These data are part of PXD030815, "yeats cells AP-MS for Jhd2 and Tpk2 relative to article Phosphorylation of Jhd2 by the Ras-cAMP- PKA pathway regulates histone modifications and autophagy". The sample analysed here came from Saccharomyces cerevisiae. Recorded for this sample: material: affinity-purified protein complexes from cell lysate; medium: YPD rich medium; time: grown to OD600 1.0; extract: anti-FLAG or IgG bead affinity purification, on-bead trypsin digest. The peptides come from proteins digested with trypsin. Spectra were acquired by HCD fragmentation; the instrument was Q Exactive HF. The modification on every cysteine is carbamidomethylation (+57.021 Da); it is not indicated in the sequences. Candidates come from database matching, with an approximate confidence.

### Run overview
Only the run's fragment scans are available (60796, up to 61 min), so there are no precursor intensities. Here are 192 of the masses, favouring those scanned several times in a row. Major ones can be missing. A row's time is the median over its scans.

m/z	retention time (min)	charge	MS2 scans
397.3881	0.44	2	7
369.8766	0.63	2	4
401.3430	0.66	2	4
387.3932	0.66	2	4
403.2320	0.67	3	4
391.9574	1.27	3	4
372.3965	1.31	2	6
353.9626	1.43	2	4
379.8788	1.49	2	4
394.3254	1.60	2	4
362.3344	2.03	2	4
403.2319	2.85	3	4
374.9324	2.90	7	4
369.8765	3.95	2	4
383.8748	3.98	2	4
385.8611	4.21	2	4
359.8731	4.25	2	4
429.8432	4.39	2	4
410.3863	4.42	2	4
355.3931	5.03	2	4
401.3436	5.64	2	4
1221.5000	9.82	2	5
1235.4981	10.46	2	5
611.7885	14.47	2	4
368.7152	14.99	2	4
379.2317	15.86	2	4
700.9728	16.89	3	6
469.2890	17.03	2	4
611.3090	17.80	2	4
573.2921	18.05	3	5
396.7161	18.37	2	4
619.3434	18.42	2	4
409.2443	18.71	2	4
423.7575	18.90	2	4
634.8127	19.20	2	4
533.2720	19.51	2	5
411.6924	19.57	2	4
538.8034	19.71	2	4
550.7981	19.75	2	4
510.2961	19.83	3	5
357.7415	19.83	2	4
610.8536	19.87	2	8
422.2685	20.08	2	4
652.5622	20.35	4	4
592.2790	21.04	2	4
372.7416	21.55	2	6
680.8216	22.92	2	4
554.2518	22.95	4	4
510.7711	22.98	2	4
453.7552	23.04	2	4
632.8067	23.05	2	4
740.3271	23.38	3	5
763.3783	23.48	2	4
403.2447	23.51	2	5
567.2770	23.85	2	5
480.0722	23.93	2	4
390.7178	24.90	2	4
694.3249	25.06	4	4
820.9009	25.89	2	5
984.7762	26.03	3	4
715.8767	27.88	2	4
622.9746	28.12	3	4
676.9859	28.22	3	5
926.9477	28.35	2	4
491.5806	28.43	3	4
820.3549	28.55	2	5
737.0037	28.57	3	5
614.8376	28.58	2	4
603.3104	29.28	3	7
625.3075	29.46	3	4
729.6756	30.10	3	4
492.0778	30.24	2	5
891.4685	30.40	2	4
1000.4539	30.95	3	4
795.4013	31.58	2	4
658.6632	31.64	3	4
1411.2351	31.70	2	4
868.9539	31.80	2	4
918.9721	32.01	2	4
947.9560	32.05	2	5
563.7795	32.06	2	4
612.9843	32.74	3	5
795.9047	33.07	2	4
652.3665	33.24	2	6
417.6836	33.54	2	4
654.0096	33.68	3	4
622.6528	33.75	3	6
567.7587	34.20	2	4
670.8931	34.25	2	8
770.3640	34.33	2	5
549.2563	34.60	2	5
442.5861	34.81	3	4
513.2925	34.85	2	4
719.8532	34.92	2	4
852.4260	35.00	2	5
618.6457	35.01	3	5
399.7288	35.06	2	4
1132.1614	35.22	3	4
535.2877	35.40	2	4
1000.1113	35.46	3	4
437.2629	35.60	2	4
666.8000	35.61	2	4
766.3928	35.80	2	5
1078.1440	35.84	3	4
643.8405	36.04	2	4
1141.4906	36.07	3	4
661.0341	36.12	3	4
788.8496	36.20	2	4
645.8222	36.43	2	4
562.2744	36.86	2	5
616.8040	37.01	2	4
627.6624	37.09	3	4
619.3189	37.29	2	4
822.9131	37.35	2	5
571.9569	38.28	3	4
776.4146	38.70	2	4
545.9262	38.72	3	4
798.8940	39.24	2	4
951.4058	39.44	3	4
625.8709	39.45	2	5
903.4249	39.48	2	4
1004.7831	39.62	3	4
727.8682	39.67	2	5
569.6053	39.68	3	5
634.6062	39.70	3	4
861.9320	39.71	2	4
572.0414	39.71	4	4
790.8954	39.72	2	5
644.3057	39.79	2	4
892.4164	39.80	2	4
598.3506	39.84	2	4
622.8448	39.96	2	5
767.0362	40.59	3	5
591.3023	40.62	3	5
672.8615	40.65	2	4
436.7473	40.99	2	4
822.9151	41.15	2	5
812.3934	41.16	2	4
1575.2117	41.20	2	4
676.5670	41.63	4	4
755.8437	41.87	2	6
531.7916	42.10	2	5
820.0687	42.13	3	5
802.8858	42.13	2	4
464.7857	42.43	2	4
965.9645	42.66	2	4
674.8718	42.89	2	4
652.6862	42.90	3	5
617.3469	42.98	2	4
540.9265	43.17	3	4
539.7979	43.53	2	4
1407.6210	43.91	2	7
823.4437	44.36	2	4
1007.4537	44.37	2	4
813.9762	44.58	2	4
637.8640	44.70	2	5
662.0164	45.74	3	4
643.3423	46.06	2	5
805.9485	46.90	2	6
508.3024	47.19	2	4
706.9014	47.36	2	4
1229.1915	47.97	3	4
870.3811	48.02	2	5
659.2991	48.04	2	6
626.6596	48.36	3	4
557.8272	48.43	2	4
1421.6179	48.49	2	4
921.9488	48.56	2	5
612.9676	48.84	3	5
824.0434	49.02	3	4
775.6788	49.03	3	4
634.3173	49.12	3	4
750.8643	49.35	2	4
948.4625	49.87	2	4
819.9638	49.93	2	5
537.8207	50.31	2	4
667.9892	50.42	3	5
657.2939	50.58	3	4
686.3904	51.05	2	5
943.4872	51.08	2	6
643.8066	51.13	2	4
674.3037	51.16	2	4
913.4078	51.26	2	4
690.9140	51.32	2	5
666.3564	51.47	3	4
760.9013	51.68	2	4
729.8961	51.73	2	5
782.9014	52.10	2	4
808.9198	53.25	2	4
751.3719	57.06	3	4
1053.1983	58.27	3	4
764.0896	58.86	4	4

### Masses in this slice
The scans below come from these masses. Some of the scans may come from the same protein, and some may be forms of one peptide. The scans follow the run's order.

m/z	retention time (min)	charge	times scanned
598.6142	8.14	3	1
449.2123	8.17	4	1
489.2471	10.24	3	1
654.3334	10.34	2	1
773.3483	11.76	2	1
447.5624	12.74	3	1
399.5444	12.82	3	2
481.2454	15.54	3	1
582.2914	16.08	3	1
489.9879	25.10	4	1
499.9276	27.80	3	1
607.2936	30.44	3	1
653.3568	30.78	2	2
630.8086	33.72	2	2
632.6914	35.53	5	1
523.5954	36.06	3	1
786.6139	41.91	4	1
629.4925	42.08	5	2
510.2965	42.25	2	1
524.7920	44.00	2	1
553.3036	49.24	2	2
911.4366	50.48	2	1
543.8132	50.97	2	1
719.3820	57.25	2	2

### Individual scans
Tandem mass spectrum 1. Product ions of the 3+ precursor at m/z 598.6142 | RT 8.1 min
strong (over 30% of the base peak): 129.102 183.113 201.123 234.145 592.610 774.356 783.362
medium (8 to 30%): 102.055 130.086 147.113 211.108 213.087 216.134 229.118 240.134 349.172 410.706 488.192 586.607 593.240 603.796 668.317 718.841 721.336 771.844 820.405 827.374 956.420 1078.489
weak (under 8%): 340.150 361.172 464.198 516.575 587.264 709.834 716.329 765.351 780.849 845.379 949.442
Peaks accounted for: 102.055 (a1+) | 129.102 (y1-H2O+) | 130.086 (y1-NH3+) | 147.113 (y1+) | 201.123 (a2+) | 211.108 (b2-H2O+) | 216.134 (y2-H2O+) | 229.118 (b2+) | 234.145 (y2+) | 340.150 (b3-H2O+) | 349.172 (y3+) | 361.172 (y6++) | 410.706 (y7++) | 464.198 (y4+) | 592.610 (precursor-H2O+++) | 593.240 (y5+) | 603.796 (y10++) | 668.317 (y11++) | 709.834 (y12-H2O++) | 718.841 (y12++) | 721.336 (y6+) | 771.844 (b13-H2O++) | 774.356 (y13-H2O++) | 780.849 (b13++) | 783.362 (y13++) | 820.405 (y7+) | 827.374 (b7-H2O+) | 949.442 (y8+) | 956.420 (b8-H2O+) | 1078.489 (y9+)
Interpretation: EVETEKEEVKEDDSK
Reliability: 99%
Close rivals: none in contention

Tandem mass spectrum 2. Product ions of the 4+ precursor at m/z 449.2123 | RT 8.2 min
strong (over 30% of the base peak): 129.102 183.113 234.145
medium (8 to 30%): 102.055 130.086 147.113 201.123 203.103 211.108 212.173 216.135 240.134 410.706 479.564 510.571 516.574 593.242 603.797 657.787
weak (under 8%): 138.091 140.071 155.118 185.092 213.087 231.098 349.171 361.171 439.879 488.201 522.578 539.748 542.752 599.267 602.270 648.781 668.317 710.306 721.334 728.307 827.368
The same neutral mass as scan 1, in a different charge state and at about the same time. Recurring here: that scan's y2+, y3+, y5+, y6+, y6++, y7++, y10++ and y11++.
Peaks accounted for: 102.055 (a1+) | 129.102 (y1-H2O+) | 130.086 (y1-NH3+) | 147.113 (y1+) | 201.123 (a2+) | 203.103 (ET-CO internal) | 211.108 (b2-H2O+) | 213.087 (ET-H2O internal) | 216.135 (y2-H2O+) | 231.098 (ET internal) | 234.145 (y2+) | 349.171 (y3+) | 361.171 (y6++) | 410.706 (y7++) | 479.564 (y12+++) | 488.201 (KEDD internal) | 522.578 (y13+++) | 539.748 (y9++) | 593.242 (y5+) | 603.797 (y10++) | 668.317 (y11++) | 721.334 (y6+)
Interpretation: EVETEKEEVKEDDSK
Reliability: 99%
Close rivals: none in contention

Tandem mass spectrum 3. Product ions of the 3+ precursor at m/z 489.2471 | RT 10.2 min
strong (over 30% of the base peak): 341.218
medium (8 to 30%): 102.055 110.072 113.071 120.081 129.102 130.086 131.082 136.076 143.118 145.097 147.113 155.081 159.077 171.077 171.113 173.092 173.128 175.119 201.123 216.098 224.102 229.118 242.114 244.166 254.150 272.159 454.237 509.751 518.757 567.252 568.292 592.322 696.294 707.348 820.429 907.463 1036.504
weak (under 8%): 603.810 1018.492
Peaks accounted for: 102.055 (imm E) | 110.072 (imm H) | 129.102 (y1-H2O+) | 130.086 (y1-NH3+) | 131.082 (a2+) | 145.097 (TA-CO internal) | 147.113 (y1+) | 155.081 (TA-H2O internal) | 159.077 (b2+) | 171.113 (y3++) | 173.092 (TA internal) | 173.128 (SL-CO internal) | 201.123 (SL internal) | 229.118 (VE internal) | 242.114 (b3-H2O+) | 244.166 (y2+) | 254.150 (TAV-H2O internal) | 272.159 (TAV internal) | 341.218 (y3+) | 454.237 (y8++) | 509.751 (y9-H2O++) | 518.757 (y9++) | 568.292 (y10++) | 592.322 (y5+) | 603.810 (y11++) | 707.348 (y6+) | 820.429 (y7+) | 907.463 (y8+) | 1018.492 (y9-H2O+) | 1036.504 (y9+)
Interpretation: ASTAVESLDNHPPK
Reliability: 99%
Close rivals: none in contention

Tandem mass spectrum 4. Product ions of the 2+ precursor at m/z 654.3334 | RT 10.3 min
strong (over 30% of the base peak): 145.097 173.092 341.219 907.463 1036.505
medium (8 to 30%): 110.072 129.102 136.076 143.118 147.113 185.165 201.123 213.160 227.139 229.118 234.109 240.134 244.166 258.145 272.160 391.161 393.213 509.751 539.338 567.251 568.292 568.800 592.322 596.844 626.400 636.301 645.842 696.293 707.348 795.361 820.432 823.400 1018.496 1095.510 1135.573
Against scan 3, the neutral mass is about 158.07 Da lighter. Shared peaks include that scan's y2+, y3+, y5+, y6+, y7+, y8+, y9+ and y10++.
Peaks accounted for: 110.072 (imm H) | 129.102 (y1-H2O+) | 145.097 (a2+) | 147.113 (y1+) | 173.092 (b2+) | 201.123 (SL internal) | 227.139 (y2-NH3+) | 229.118 (VE internal) | 244.166 (y2+) | 272.160 (b3+) | 341.219 (y3+) | 509.751 (y9-H2O++) | 568.292 (y10++) | 592.322 (y5+) | 707.348 (y6+) | 820.432 (y7+) | 907.463 (y8+) | 1018.496 (y9-H2O+) | 1036.505 (y9+) | 1135.573 (y10+)
Interpretation: TAVESLDNHPPK
Reliability: 99%
Close rivals: none in contention

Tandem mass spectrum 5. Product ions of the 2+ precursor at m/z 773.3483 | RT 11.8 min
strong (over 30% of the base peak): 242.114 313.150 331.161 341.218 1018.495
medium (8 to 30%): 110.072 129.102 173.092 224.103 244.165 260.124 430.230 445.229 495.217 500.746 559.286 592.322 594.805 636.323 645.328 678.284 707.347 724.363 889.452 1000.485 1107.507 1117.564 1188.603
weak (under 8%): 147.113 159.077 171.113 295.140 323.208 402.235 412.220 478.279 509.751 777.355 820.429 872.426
Compared with scan 3, this peptide measures about 79.96 Da heavier. The peaks in common include that scan's b2+, y1+, y2+, y3+, y5+, y6+ and y7+.
Peaks accounted for: 110.072 (imm H) | 129.102 (y1-H2O+) | 147.113 (y1+) | 159.077 (b2+) | 171.113 (AV internal) | 173.092 (TA internal) | 242.114 (b3-H2O+) | 244.165 (y2+) | 260.124 (b3+) | 313.150 (b4-H2O+) | 323.208 (y3-H2O+) | 331.161 (b4+) | 341.218 (y3+) | 402.235 (a5+) | 412.220 (b5-H2O+) | 430.230 (b5+) | 445.229 (y8-H3PO4++) | 478.279 (y4+) | 509.751 (y9-H3PO4++) | 559.286 (y10-H3PO4++) | 592.322 (y5+) | 594.805 (y11-H3PO4++) | 645.328 (y12-H3PO4++) | 707.347 (y6+) | 724.363 (precursor-H3PO4++) | 820.429 (y7+) | 889.452 (y8-H3PO4+) | 1018.495 (y9-H3PO4+) | 1107.507 (b11-H3PO4+) | 1117.564 (y10-H3PO4+) | 1188.603 (y11-H3PO4+)
Interpretation: ASTAVES(ph)LDNHPPK
Reliability: 99%
Close rivals: none in contention

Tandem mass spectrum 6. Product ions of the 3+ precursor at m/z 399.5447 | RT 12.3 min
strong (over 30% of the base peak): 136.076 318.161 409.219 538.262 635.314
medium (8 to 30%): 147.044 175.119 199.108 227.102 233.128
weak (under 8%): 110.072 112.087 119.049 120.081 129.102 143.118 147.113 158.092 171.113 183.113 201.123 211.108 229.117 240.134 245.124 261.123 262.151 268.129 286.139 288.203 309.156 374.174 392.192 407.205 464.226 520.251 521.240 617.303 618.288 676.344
Peaks accounted for: 110.072 (imm H) | 112.087 (imm R-NH3) | 143.118 (a2+) | 158.092 (y1-NH3+) | 171.113 (b2+) | 175.119 (y1+) | 288.203 (y2+) | 407.205 (y6++) | 464.226 (y8++) | 676.344 (y5+)
Interpretation: LGVGGHMQELR
Reliability: 85%
Close rivals: another sequence or form, probability 15%

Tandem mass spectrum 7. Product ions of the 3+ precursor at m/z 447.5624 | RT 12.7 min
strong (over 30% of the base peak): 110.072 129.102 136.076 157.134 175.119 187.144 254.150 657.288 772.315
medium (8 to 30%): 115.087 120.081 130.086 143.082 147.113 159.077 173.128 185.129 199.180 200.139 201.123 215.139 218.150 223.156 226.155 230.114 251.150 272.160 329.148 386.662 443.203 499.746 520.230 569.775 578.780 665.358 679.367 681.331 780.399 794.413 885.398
Peaks accounted for: 110.072 (imm H) | 157.134 (a2+) | 159.077 (GT internal) | 175.119 (y1+) | 185.129 (b2+) | 187.144 (TL-CO internal) | 215.139 (TL internal) | 254.150 (LGT-H2O internal) | 272.160 (LGT internal) | 329.148 (y5++) | 386.662 (y6++) | 443.203 (y7++) | 499.746 (y8++) | 520.230 (y4+) | 569.775 (y10-H2O++) | 578.780 (y10++) | 657.288 (y5+) | 772.315 (y6+) | 885.398 (y7+)
Interpretation: ALGTLIDHNCAR
Reliability: 99%
Close rivals: none in contention

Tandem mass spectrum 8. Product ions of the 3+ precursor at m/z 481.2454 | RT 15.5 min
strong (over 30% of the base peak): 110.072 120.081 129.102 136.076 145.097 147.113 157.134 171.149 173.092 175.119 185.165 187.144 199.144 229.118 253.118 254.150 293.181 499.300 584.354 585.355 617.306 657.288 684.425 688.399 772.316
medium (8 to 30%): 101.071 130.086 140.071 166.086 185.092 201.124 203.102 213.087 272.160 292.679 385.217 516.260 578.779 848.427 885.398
Against scan 7, the neutral mass is about 101.05 Da heavier. The peaks in common include scan 7's y1+, y5+, y6+, y7+ and y10++.
Peaks accounted for: 110.072 (imm H) | 145.097 (a2+) | 173.092 (b2+) | 175.119 (y1+) | 254.150 (LGT-H2O internal) | 272.160 (LGT internal) | 578.779 (y10++) | 657.288 (y5+) | 772.316 (y6+) | 885.398 (y7+)
Interpretation: TALGTLIDHNCAR
Reliability: 99%
Close rivals: none in contention

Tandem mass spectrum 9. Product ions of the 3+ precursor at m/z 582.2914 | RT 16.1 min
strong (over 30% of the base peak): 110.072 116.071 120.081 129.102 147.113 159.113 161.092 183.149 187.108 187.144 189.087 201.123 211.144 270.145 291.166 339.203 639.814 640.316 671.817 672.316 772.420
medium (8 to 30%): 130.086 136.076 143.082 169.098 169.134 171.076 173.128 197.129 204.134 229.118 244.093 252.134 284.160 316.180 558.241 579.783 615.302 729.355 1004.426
Peaks accounted for: 110.072 (imm H) | 129.102 (y1-H2O+) | 130.086 (y1-NH3+) | 147.113 (y1+) | 161.092 (a2+) | 171.076 (b2-H2O+) | 189.087 (b2+) | 270.145 (b3-H2O+) | 579.783 (y11++) | 615.302 (y12++) | 729.355 (y14++)
Interpretation: STVDLASCDHGVVASVK
Reliability: 90%
Close rivals: none in contention

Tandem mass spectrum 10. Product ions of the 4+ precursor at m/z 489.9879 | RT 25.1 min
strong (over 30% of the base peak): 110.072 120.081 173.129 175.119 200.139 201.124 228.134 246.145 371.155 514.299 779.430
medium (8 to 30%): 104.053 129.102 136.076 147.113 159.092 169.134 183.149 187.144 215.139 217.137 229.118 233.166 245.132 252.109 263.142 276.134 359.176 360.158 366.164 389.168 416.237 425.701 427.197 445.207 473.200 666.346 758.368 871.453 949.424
Peaks accounted for: 110.072 (imm H) | 120.081 (imm F) | 175.119 (y1+) | 252.109 (b2+) | 366.164 (b6++) | 371.155 (b3-H2O+) | 389.168 (b3+) | 514.299 (y4+) | 758.368 (y6+) | 871.453 (y7+) | 949.424 (b8+)
Interpretation: HNHLNDFAHIEDPLER
Reliability: 99%
Close rivals: none in contention

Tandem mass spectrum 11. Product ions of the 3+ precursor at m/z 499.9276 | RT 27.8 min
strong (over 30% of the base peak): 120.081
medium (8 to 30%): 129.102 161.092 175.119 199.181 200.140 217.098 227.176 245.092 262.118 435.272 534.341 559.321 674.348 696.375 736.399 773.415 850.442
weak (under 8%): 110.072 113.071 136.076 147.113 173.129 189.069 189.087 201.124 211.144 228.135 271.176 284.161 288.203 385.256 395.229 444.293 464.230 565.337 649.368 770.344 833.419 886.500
Against scan 6, the neutral mass is about 301.15 Da heavier. Recurring here: that scan's y1+, y2+ and y8++.
Peaks accounted for: 110.072 (imm H) | 175.119 (y1+) | 189.069 (b2+) | 271.176 (y2-NH3+) | 288.203 (y2+) | 464.230 (y8++)
Interpretation: GMLLGVGGHMQELR
Reliability: 70%
Close rivals: another sequence or form, probability 30%

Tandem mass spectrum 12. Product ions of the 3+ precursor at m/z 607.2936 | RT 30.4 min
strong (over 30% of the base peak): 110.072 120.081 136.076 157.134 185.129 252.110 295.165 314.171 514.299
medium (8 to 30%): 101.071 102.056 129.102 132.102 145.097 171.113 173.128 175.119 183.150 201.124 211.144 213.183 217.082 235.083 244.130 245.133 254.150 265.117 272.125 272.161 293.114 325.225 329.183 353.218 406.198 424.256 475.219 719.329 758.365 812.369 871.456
Against scan 10, this peptide measures about 137.06 Da lighter. Shared peaks include scan 10's y1+, y4+, y6+ and y7+. Shifted by that mass: scan 10's b3+ to 252.110 (b2+ here), b8+ to 812.369 (b7+ here).
Peaks accounted for: 102.056 (imm E) | 110.072 (imm H) | 120.081 (imm F) | 175.119 (y1+) | 235.083 (b2-NH3+) | 252.110 (b2+) | 475.219 (b8++) | 514.299 (y4+) | 758.365 (y6+) | 812.369 (b7+) | 871.456 (y7+)
Interpretation: NHLNDFAHIEDPLER
Reliability: 90%
Close rivals: none in contention

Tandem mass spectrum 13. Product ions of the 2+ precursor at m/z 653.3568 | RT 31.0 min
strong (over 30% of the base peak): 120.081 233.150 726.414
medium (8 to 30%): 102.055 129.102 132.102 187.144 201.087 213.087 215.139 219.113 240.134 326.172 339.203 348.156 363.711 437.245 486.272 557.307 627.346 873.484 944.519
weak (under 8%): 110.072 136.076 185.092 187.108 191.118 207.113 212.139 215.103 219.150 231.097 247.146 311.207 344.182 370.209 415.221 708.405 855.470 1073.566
Peaks accounted for: 102.055 (imm E) | 120.081 (imm F) | 132.102 (y1+) | 191.118 (FA-CO internal) | 201.087 (AE internal) | 213.087 (ET-H2O internal) | 215.139 (y2-H2O+) | 219.113 (FA internal) | 219.150 (VF-CO internal) | 231.097 (ET internal) | 233.150 (y2+) | 240.134 (PAA internal) | 247.146 (VF internal) | 339.203 (PAAV internal) | 344.182 (y3-H2O+) | 348.156 (FAE internal) | 363.711 (b8++) | 370.209 (b4-H2O+) | 415.221 (y4-H2O+) | 437.245 (b9++) | 486.272 (PAAVF internal) | 557.307 (PAAVFA internal) | 627.346 (b7+) | 708.405 (b8-H2O+) | 726.414 (b8+) | 855.470 (b9-H2O+) | 873.484 (b9+) | 944.519 (b10+) | 1073.566 (b11+)
Interpretation: TGTKPAAVFAETL
Reliability: 99%
Close rivals: none in contention

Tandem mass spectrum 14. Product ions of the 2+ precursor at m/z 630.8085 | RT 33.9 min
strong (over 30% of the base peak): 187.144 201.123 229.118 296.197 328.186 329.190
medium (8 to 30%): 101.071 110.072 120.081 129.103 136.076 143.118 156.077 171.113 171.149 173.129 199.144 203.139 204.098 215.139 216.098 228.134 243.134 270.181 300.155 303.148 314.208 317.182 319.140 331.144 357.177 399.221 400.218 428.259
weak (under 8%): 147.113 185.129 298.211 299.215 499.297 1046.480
Peaks accounted for: 110.072 (imm H) | 136.076 (imm Y) | 156.077 (y1+) | 187.144 (a2+) | 215.139 (b2+) | 319.140 (y2+) | 357.177 (EIN internal) | 1046.480 (y8+)
Interpretation: TLEEINELYH
Reliability: 45%
Close rivals: another sequence or form, probability 55%

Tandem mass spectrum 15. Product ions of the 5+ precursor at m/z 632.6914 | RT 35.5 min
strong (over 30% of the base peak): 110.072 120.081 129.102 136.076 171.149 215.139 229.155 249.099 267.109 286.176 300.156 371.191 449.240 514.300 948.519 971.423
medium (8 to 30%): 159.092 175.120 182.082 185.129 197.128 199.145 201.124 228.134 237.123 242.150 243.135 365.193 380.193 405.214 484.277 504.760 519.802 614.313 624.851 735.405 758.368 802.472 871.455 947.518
Relative to scan 10, this peptide measures about 1202.50 Da heavier. The peaks in common include that scan's y1+, y4+, y6+ and y7+.
Peaks accounted for: 110.072 (imm H) | 120.081 (imm F) | 175.120 (y1+) | 249.099 (b2-H2O+) | 267.109 (b2+) | 365.193 (NHL internal) | 380.193 (b3+) | 504.760 (y8++) | 514.300 (y4+) | 758.368 (y6+) | 871.455 (y7+)
Interpretation: EHLTEGGNM(ox)AFHNHLNDFAHIEDPLER
Reliability: 85%
Close rivals: another sequence or form, probability 15%

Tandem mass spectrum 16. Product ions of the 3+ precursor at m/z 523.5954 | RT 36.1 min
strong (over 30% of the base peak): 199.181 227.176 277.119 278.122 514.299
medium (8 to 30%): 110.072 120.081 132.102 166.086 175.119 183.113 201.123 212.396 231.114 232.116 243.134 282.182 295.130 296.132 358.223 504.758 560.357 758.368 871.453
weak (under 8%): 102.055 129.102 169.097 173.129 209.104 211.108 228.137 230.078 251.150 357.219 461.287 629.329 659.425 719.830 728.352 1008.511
Relative to scan 12, this peptide measures about 251.09 Da lighter. The peaks in common include that scan's y1+, y4+, y6+ and y7+.
Peaks accounted for: 102.055 (imm E) | 110.072 (imm H) | 120.081 (imm F) | 175.119 (y1+) | 211.108 (b2-NH3+) | 228.137 (b2+) | 504.758 (y8++) | 514.299 (y4+) | 629.329 (y5+) | 719.830 (y12-NH3++) | 728.352 (y12++) | 758.368 (y6+) | 871.453 (y7+) | 1008.511 (y8+)
Interpretation: LNDFAHIEDPLER
Reliability: 99%
Close rivals: none in contention

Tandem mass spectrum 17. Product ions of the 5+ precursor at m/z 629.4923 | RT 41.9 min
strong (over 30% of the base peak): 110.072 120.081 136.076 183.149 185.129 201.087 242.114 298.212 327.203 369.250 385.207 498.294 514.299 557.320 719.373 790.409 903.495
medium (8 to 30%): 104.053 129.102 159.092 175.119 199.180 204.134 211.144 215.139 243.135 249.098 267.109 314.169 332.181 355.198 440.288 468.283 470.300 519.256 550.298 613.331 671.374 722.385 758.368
Relative to scan 15, the neutral mass is about 16.00 Da lighter. The peaks in common include that scan's b2+, y1+, y4+ and y6+.
Peaks accounted for: 104.053 (imm M) | 110.072 (imm H) | 120.081 (imm F) | 175.119 (y1+) | 249.098 (b2-H2O+) | 267.109 (b2+) | 514.299 (y4+) | 758.368 (y6+)
Interpretation: EHLTEGGNMAFHNHLNDFAHIEDPLER
Reliability: 60%
Close rivals: another sequence or form, probability 40%

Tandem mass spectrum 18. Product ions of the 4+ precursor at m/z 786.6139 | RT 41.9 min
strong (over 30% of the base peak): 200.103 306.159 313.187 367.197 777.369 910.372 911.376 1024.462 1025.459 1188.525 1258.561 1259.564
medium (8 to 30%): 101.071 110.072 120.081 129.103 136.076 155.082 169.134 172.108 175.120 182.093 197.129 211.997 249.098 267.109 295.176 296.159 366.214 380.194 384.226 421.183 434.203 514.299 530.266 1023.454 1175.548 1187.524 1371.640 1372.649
Compared with scan 15, the neutral mass is about 15.99 Da lighter. The peaks in common include scan 15's b2+, b3+, y1+ and y4+.
Peaks accounted for: 110.072 (imm H) | 120.081 (imm F) | 175.120 (y1+) | 249.098 (b2-H2O+) | 267.109 (b2+) | 306.159 (y5-H2O++) | 380.194 (b3+) | 514.299 (y4+) | 1187.524 (b11+)
Interpretation: EHLTEGGNMAFHNHLNDFAHIEDPLER
Reliability: 60%
Close rivals: another sequence or form, probability 40%

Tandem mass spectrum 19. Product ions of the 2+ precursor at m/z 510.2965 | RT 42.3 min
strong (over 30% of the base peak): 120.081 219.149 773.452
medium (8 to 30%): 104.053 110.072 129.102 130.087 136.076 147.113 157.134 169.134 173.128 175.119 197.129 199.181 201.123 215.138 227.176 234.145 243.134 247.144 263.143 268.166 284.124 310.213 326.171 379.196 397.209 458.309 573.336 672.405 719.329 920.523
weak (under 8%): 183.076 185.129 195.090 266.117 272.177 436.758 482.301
Peaks accounted for: 120.081 (imm F) | 173.128 (TV-CO internal) | 175.119 (y1+) | 199.181 (II-CO internal) | 201.123 (TV internal) | 219.149 (a2+) | 227.176 (II internal) | 247.144 (b2+) | 458.309 (y4+) | 573.336 (y5+) | 672.405 (y6+) | 773.452 (y7+) | 920.523 (y8+)
Interpretation: VFTVDIIGR
Reliability: 99%
Close rivals: none in contention

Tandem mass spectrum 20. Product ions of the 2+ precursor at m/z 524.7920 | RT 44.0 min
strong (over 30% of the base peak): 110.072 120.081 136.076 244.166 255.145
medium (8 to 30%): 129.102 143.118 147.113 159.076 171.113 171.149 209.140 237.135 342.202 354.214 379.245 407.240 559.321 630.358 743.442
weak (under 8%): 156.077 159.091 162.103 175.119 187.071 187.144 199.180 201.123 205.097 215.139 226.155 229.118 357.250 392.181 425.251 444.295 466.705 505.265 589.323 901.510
Peaks accounted for: 120.081 (imm F) | 175.119 (y1+) | 205.097 (b2+) | 444.295 (y4+) | 559.321 (y5+) | 630.358 (y6+) | 743.442 (y7+) | 901.510 (y9+)
Interpretation: FGTLADIVGR
Reliability: 98%
Close rivals: none in contention

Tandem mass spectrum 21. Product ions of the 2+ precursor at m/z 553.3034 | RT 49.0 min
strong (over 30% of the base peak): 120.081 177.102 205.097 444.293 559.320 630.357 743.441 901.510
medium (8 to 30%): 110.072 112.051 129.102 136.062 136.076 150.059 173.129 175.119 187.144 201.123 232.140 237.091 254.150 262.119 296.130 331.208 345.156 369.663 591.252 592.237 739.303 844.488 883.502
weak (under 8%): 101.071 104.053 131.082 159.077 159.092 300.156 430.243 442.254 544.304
Against scan 20, the neutral mass is about 57.02 Da heavier. Shared peaks include that scan's y1+, y4+, y5+, y6+, y7+ and y9+. Shifted by that mass: scan 20's b2+ to 262.119 (b3+ here).
Peaks accounted for: 120.081 (imm F) | 131.082 (GT-CO internal) | 159.077 (GT internal) | 175.119 (y1+) | 177.102 (a2+) | 205.097 (b2+) | 232.140 (y2+) | 262.119 (b3+) | 300.156 (LAD internal) | 331.208 (y3+) | 345.156 (b4-H2O+) | 442.254 (y9-H2O++) | 444.293 (y4+) | 544.304 (precursor-H2O++) | 559.320 (y5+) | 630.357 (y6+) | 743.441 (y7+) | 844.488 (y8+) | 883.502 (y9-H2O+) | 901.510 (y9+)
Interpretation: GFGTLADIVGR
Reliability: 99%
Close rivals: none in contention

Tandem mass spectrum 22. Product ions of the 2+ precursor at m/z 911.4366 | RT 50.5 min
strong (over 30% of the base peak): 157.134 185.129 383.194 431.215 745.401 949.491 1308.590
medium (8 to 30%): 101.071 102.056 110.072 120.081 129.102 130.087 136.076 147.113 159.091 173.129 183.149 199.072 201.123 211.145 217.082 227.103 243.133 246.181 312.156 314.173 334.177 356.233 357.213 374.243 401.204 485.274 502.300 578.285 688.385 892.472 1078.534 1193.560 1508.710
Peaks accounted for: 101.071 (imm Q) | 102.056 (imm E) | 120.081 (imm F) | 129.102 (y1-H2O+) | 130.087 (y1-NH3+) | 147.113 (y1+) | 157.134 (a2+) | 159.091 (imm W) | 173.129 (SI-CO internal) | 185.129 (b2+) | 199.072 (ES-H2O internal) | 201.123 (SI internal) | 217.082 (ES internal) | 243.133 (LE internal) | 246.181 (y2+) | 314.173 (b3+) | 356.233 (y3-H2O+) | 357.213 (y3-NH3+) | 374.243 (y3+) | 383.194 (b4-H2O+) | 401.204 (b4+) | 485.274 (y4-NH3+) | 502.300 (y4+) | 688.385 (y5+) | 745.401 (y6+) | 892.472 (y7+) | 949.491 (y8+) | 1078.534 (y9+) | 1193.560 (y10+) | 1308.590 (y11+) | 1508.710 (y13+)
Interpretation: ALESIDDEGFGWQQVK
Reliability: 99%
Close rivals: none in contention

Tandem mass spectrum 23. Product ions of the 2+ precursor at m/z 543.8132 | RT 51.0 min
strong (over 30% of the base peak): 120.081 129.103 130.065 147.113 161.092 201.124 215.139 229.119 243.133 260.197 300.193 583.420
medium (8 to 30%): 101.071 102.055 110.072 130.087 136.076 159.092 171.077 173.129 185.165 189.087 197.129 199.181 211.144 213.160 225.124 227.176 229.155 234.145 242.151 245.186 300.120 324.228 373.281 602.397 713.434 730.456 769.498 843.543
Peaks accounted for: 102.055 (imm E) | 129.103 (y1-H2O+) | 130.087 (y1-NH3+) | 147.113 (y1+) | 159.092 (imm W) | 161.092 (a2+) | 171.077 (b2-H2O+) | 189.087 (b2+) | 260.197 (y2+) | 300.120 (b3-H2O+) | 324.228 (PLL internal) | 373.281 (y3+) | 583.420 (y5+) | 769.498 (y6+)
Interpretation: TSEWPLLLK
Reliability: 99%
Close rivals: none in contention

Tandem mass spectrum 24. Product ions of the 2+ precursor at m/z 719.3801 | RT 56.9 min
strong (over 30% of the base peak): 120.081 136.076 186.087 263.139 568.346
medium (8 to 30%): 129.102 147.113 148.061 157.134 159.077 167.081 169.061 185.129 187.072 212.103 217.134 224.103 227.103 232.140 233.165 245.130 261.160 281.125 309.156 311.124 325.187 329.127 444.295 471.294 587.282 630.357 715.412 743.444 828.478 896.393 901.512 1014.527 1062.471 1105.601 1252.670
Against scan 21, this peptide measures about 332.15 Da heavier. Shared peaks include scan 21's y2+, y4+, y6+, y7+ and y9+.
Peaks accounted for: 120.081 (imm F) | 169.061 (b2-NH3+) | 186.087 (b2+) | 232.140 (y2+) | 444.295 (y4+) | 630.357 (y6+) | 743.444 (y7+) | 901.512 (y9+) | 1105.601 (y11+) | 1252.670 (y12+)
Interpretation: GQFGFGTLADIVGR
Reliability: 99%
Close rivals: none in contention

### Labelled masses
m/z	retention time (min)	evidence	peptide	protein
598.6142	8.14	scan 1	EVETEKEEVKEDDSK	CBF5
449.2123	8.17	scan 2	EVETEKEEVKEDDSK	CBF5
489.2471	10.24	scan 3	ASTAVESLDNHPPK	PHO84
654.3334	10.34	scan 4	TAVESLDNHPPK	PHO84
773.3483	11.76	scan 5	ASTAVES(ph)LDNHPPK	PHO84
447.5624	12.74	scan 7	ALGTLIDHNCAR	PHO84
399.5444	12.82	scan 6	LGVGGHMQELR	CBF5
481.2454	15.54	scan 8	TALGTLIDHNCAR	PHO84
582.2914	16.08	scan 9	STVDLASCDHGVVASVK	CBF5
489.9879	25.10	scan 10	HNHLNDFAHIEDPLER	PHO84
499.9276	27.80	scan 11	GMLLGVGGHMQELR (uncertain)	CBF5, if the peptide is right
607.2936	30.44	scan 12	NHLNDFAHIEDPLER	PHO84
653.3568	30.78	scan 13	TGTKPAAVFAETL	RPL4B
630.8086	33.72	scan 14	TLEEINELYH (only a guess)	PHO84, if the peptide is right
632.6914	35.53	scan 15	EHLTEGGNM(ox)AFHNHLNDFAHIEDPLER	PHO84
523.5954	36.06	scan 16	LNDFAHIEDPLER	PHO84
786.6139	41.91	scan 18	EHLTEGGNMAFHNHLNDFAHIEDPLER (uncertain)	PHO84, if the peptide is right
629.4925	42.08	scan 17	EHLTEGGNMAFHNHLNDFAHIEDPLER (uncertain)	PHO84, if the peptide is right
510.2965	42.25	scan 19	VFTVDIIGR	PHO84
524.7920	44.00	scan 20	FGTLADIVGR	PHO84
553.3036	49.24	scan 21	GFGTLADIVGR	PHO84
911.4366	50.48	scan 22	ALESIDDEGFGWQQVK	PHO84
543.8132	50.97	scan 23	TSEWPLLLK	CBF5
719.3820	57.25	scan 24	GQFGFGTLADIVGR	PHO84

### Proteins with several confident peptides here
- Scans 1, 2, 6, 9 and 23: 4 peptides of H/ACA ribonucleoprotein complex subunit CBF5 (CBF5, P33322). These scans cover residues 19-27, 207-217, 321-337 and 420-434 of its 483 residues. Scan 11 may belong here too.
- Scans 3, 4, 5, 7, 8, 10, 12, 15, 16, 19, 20, 21, 22 and 24: 13 peptides of Inorganic phosphate transporter PHO84 (PHO84, P25297). These scans cover residues 19-45, 49-64, 118-131, 315-328, 410-418 and 500-512 of its 587 residues. Scans 14, 17 and 18 may belong here too.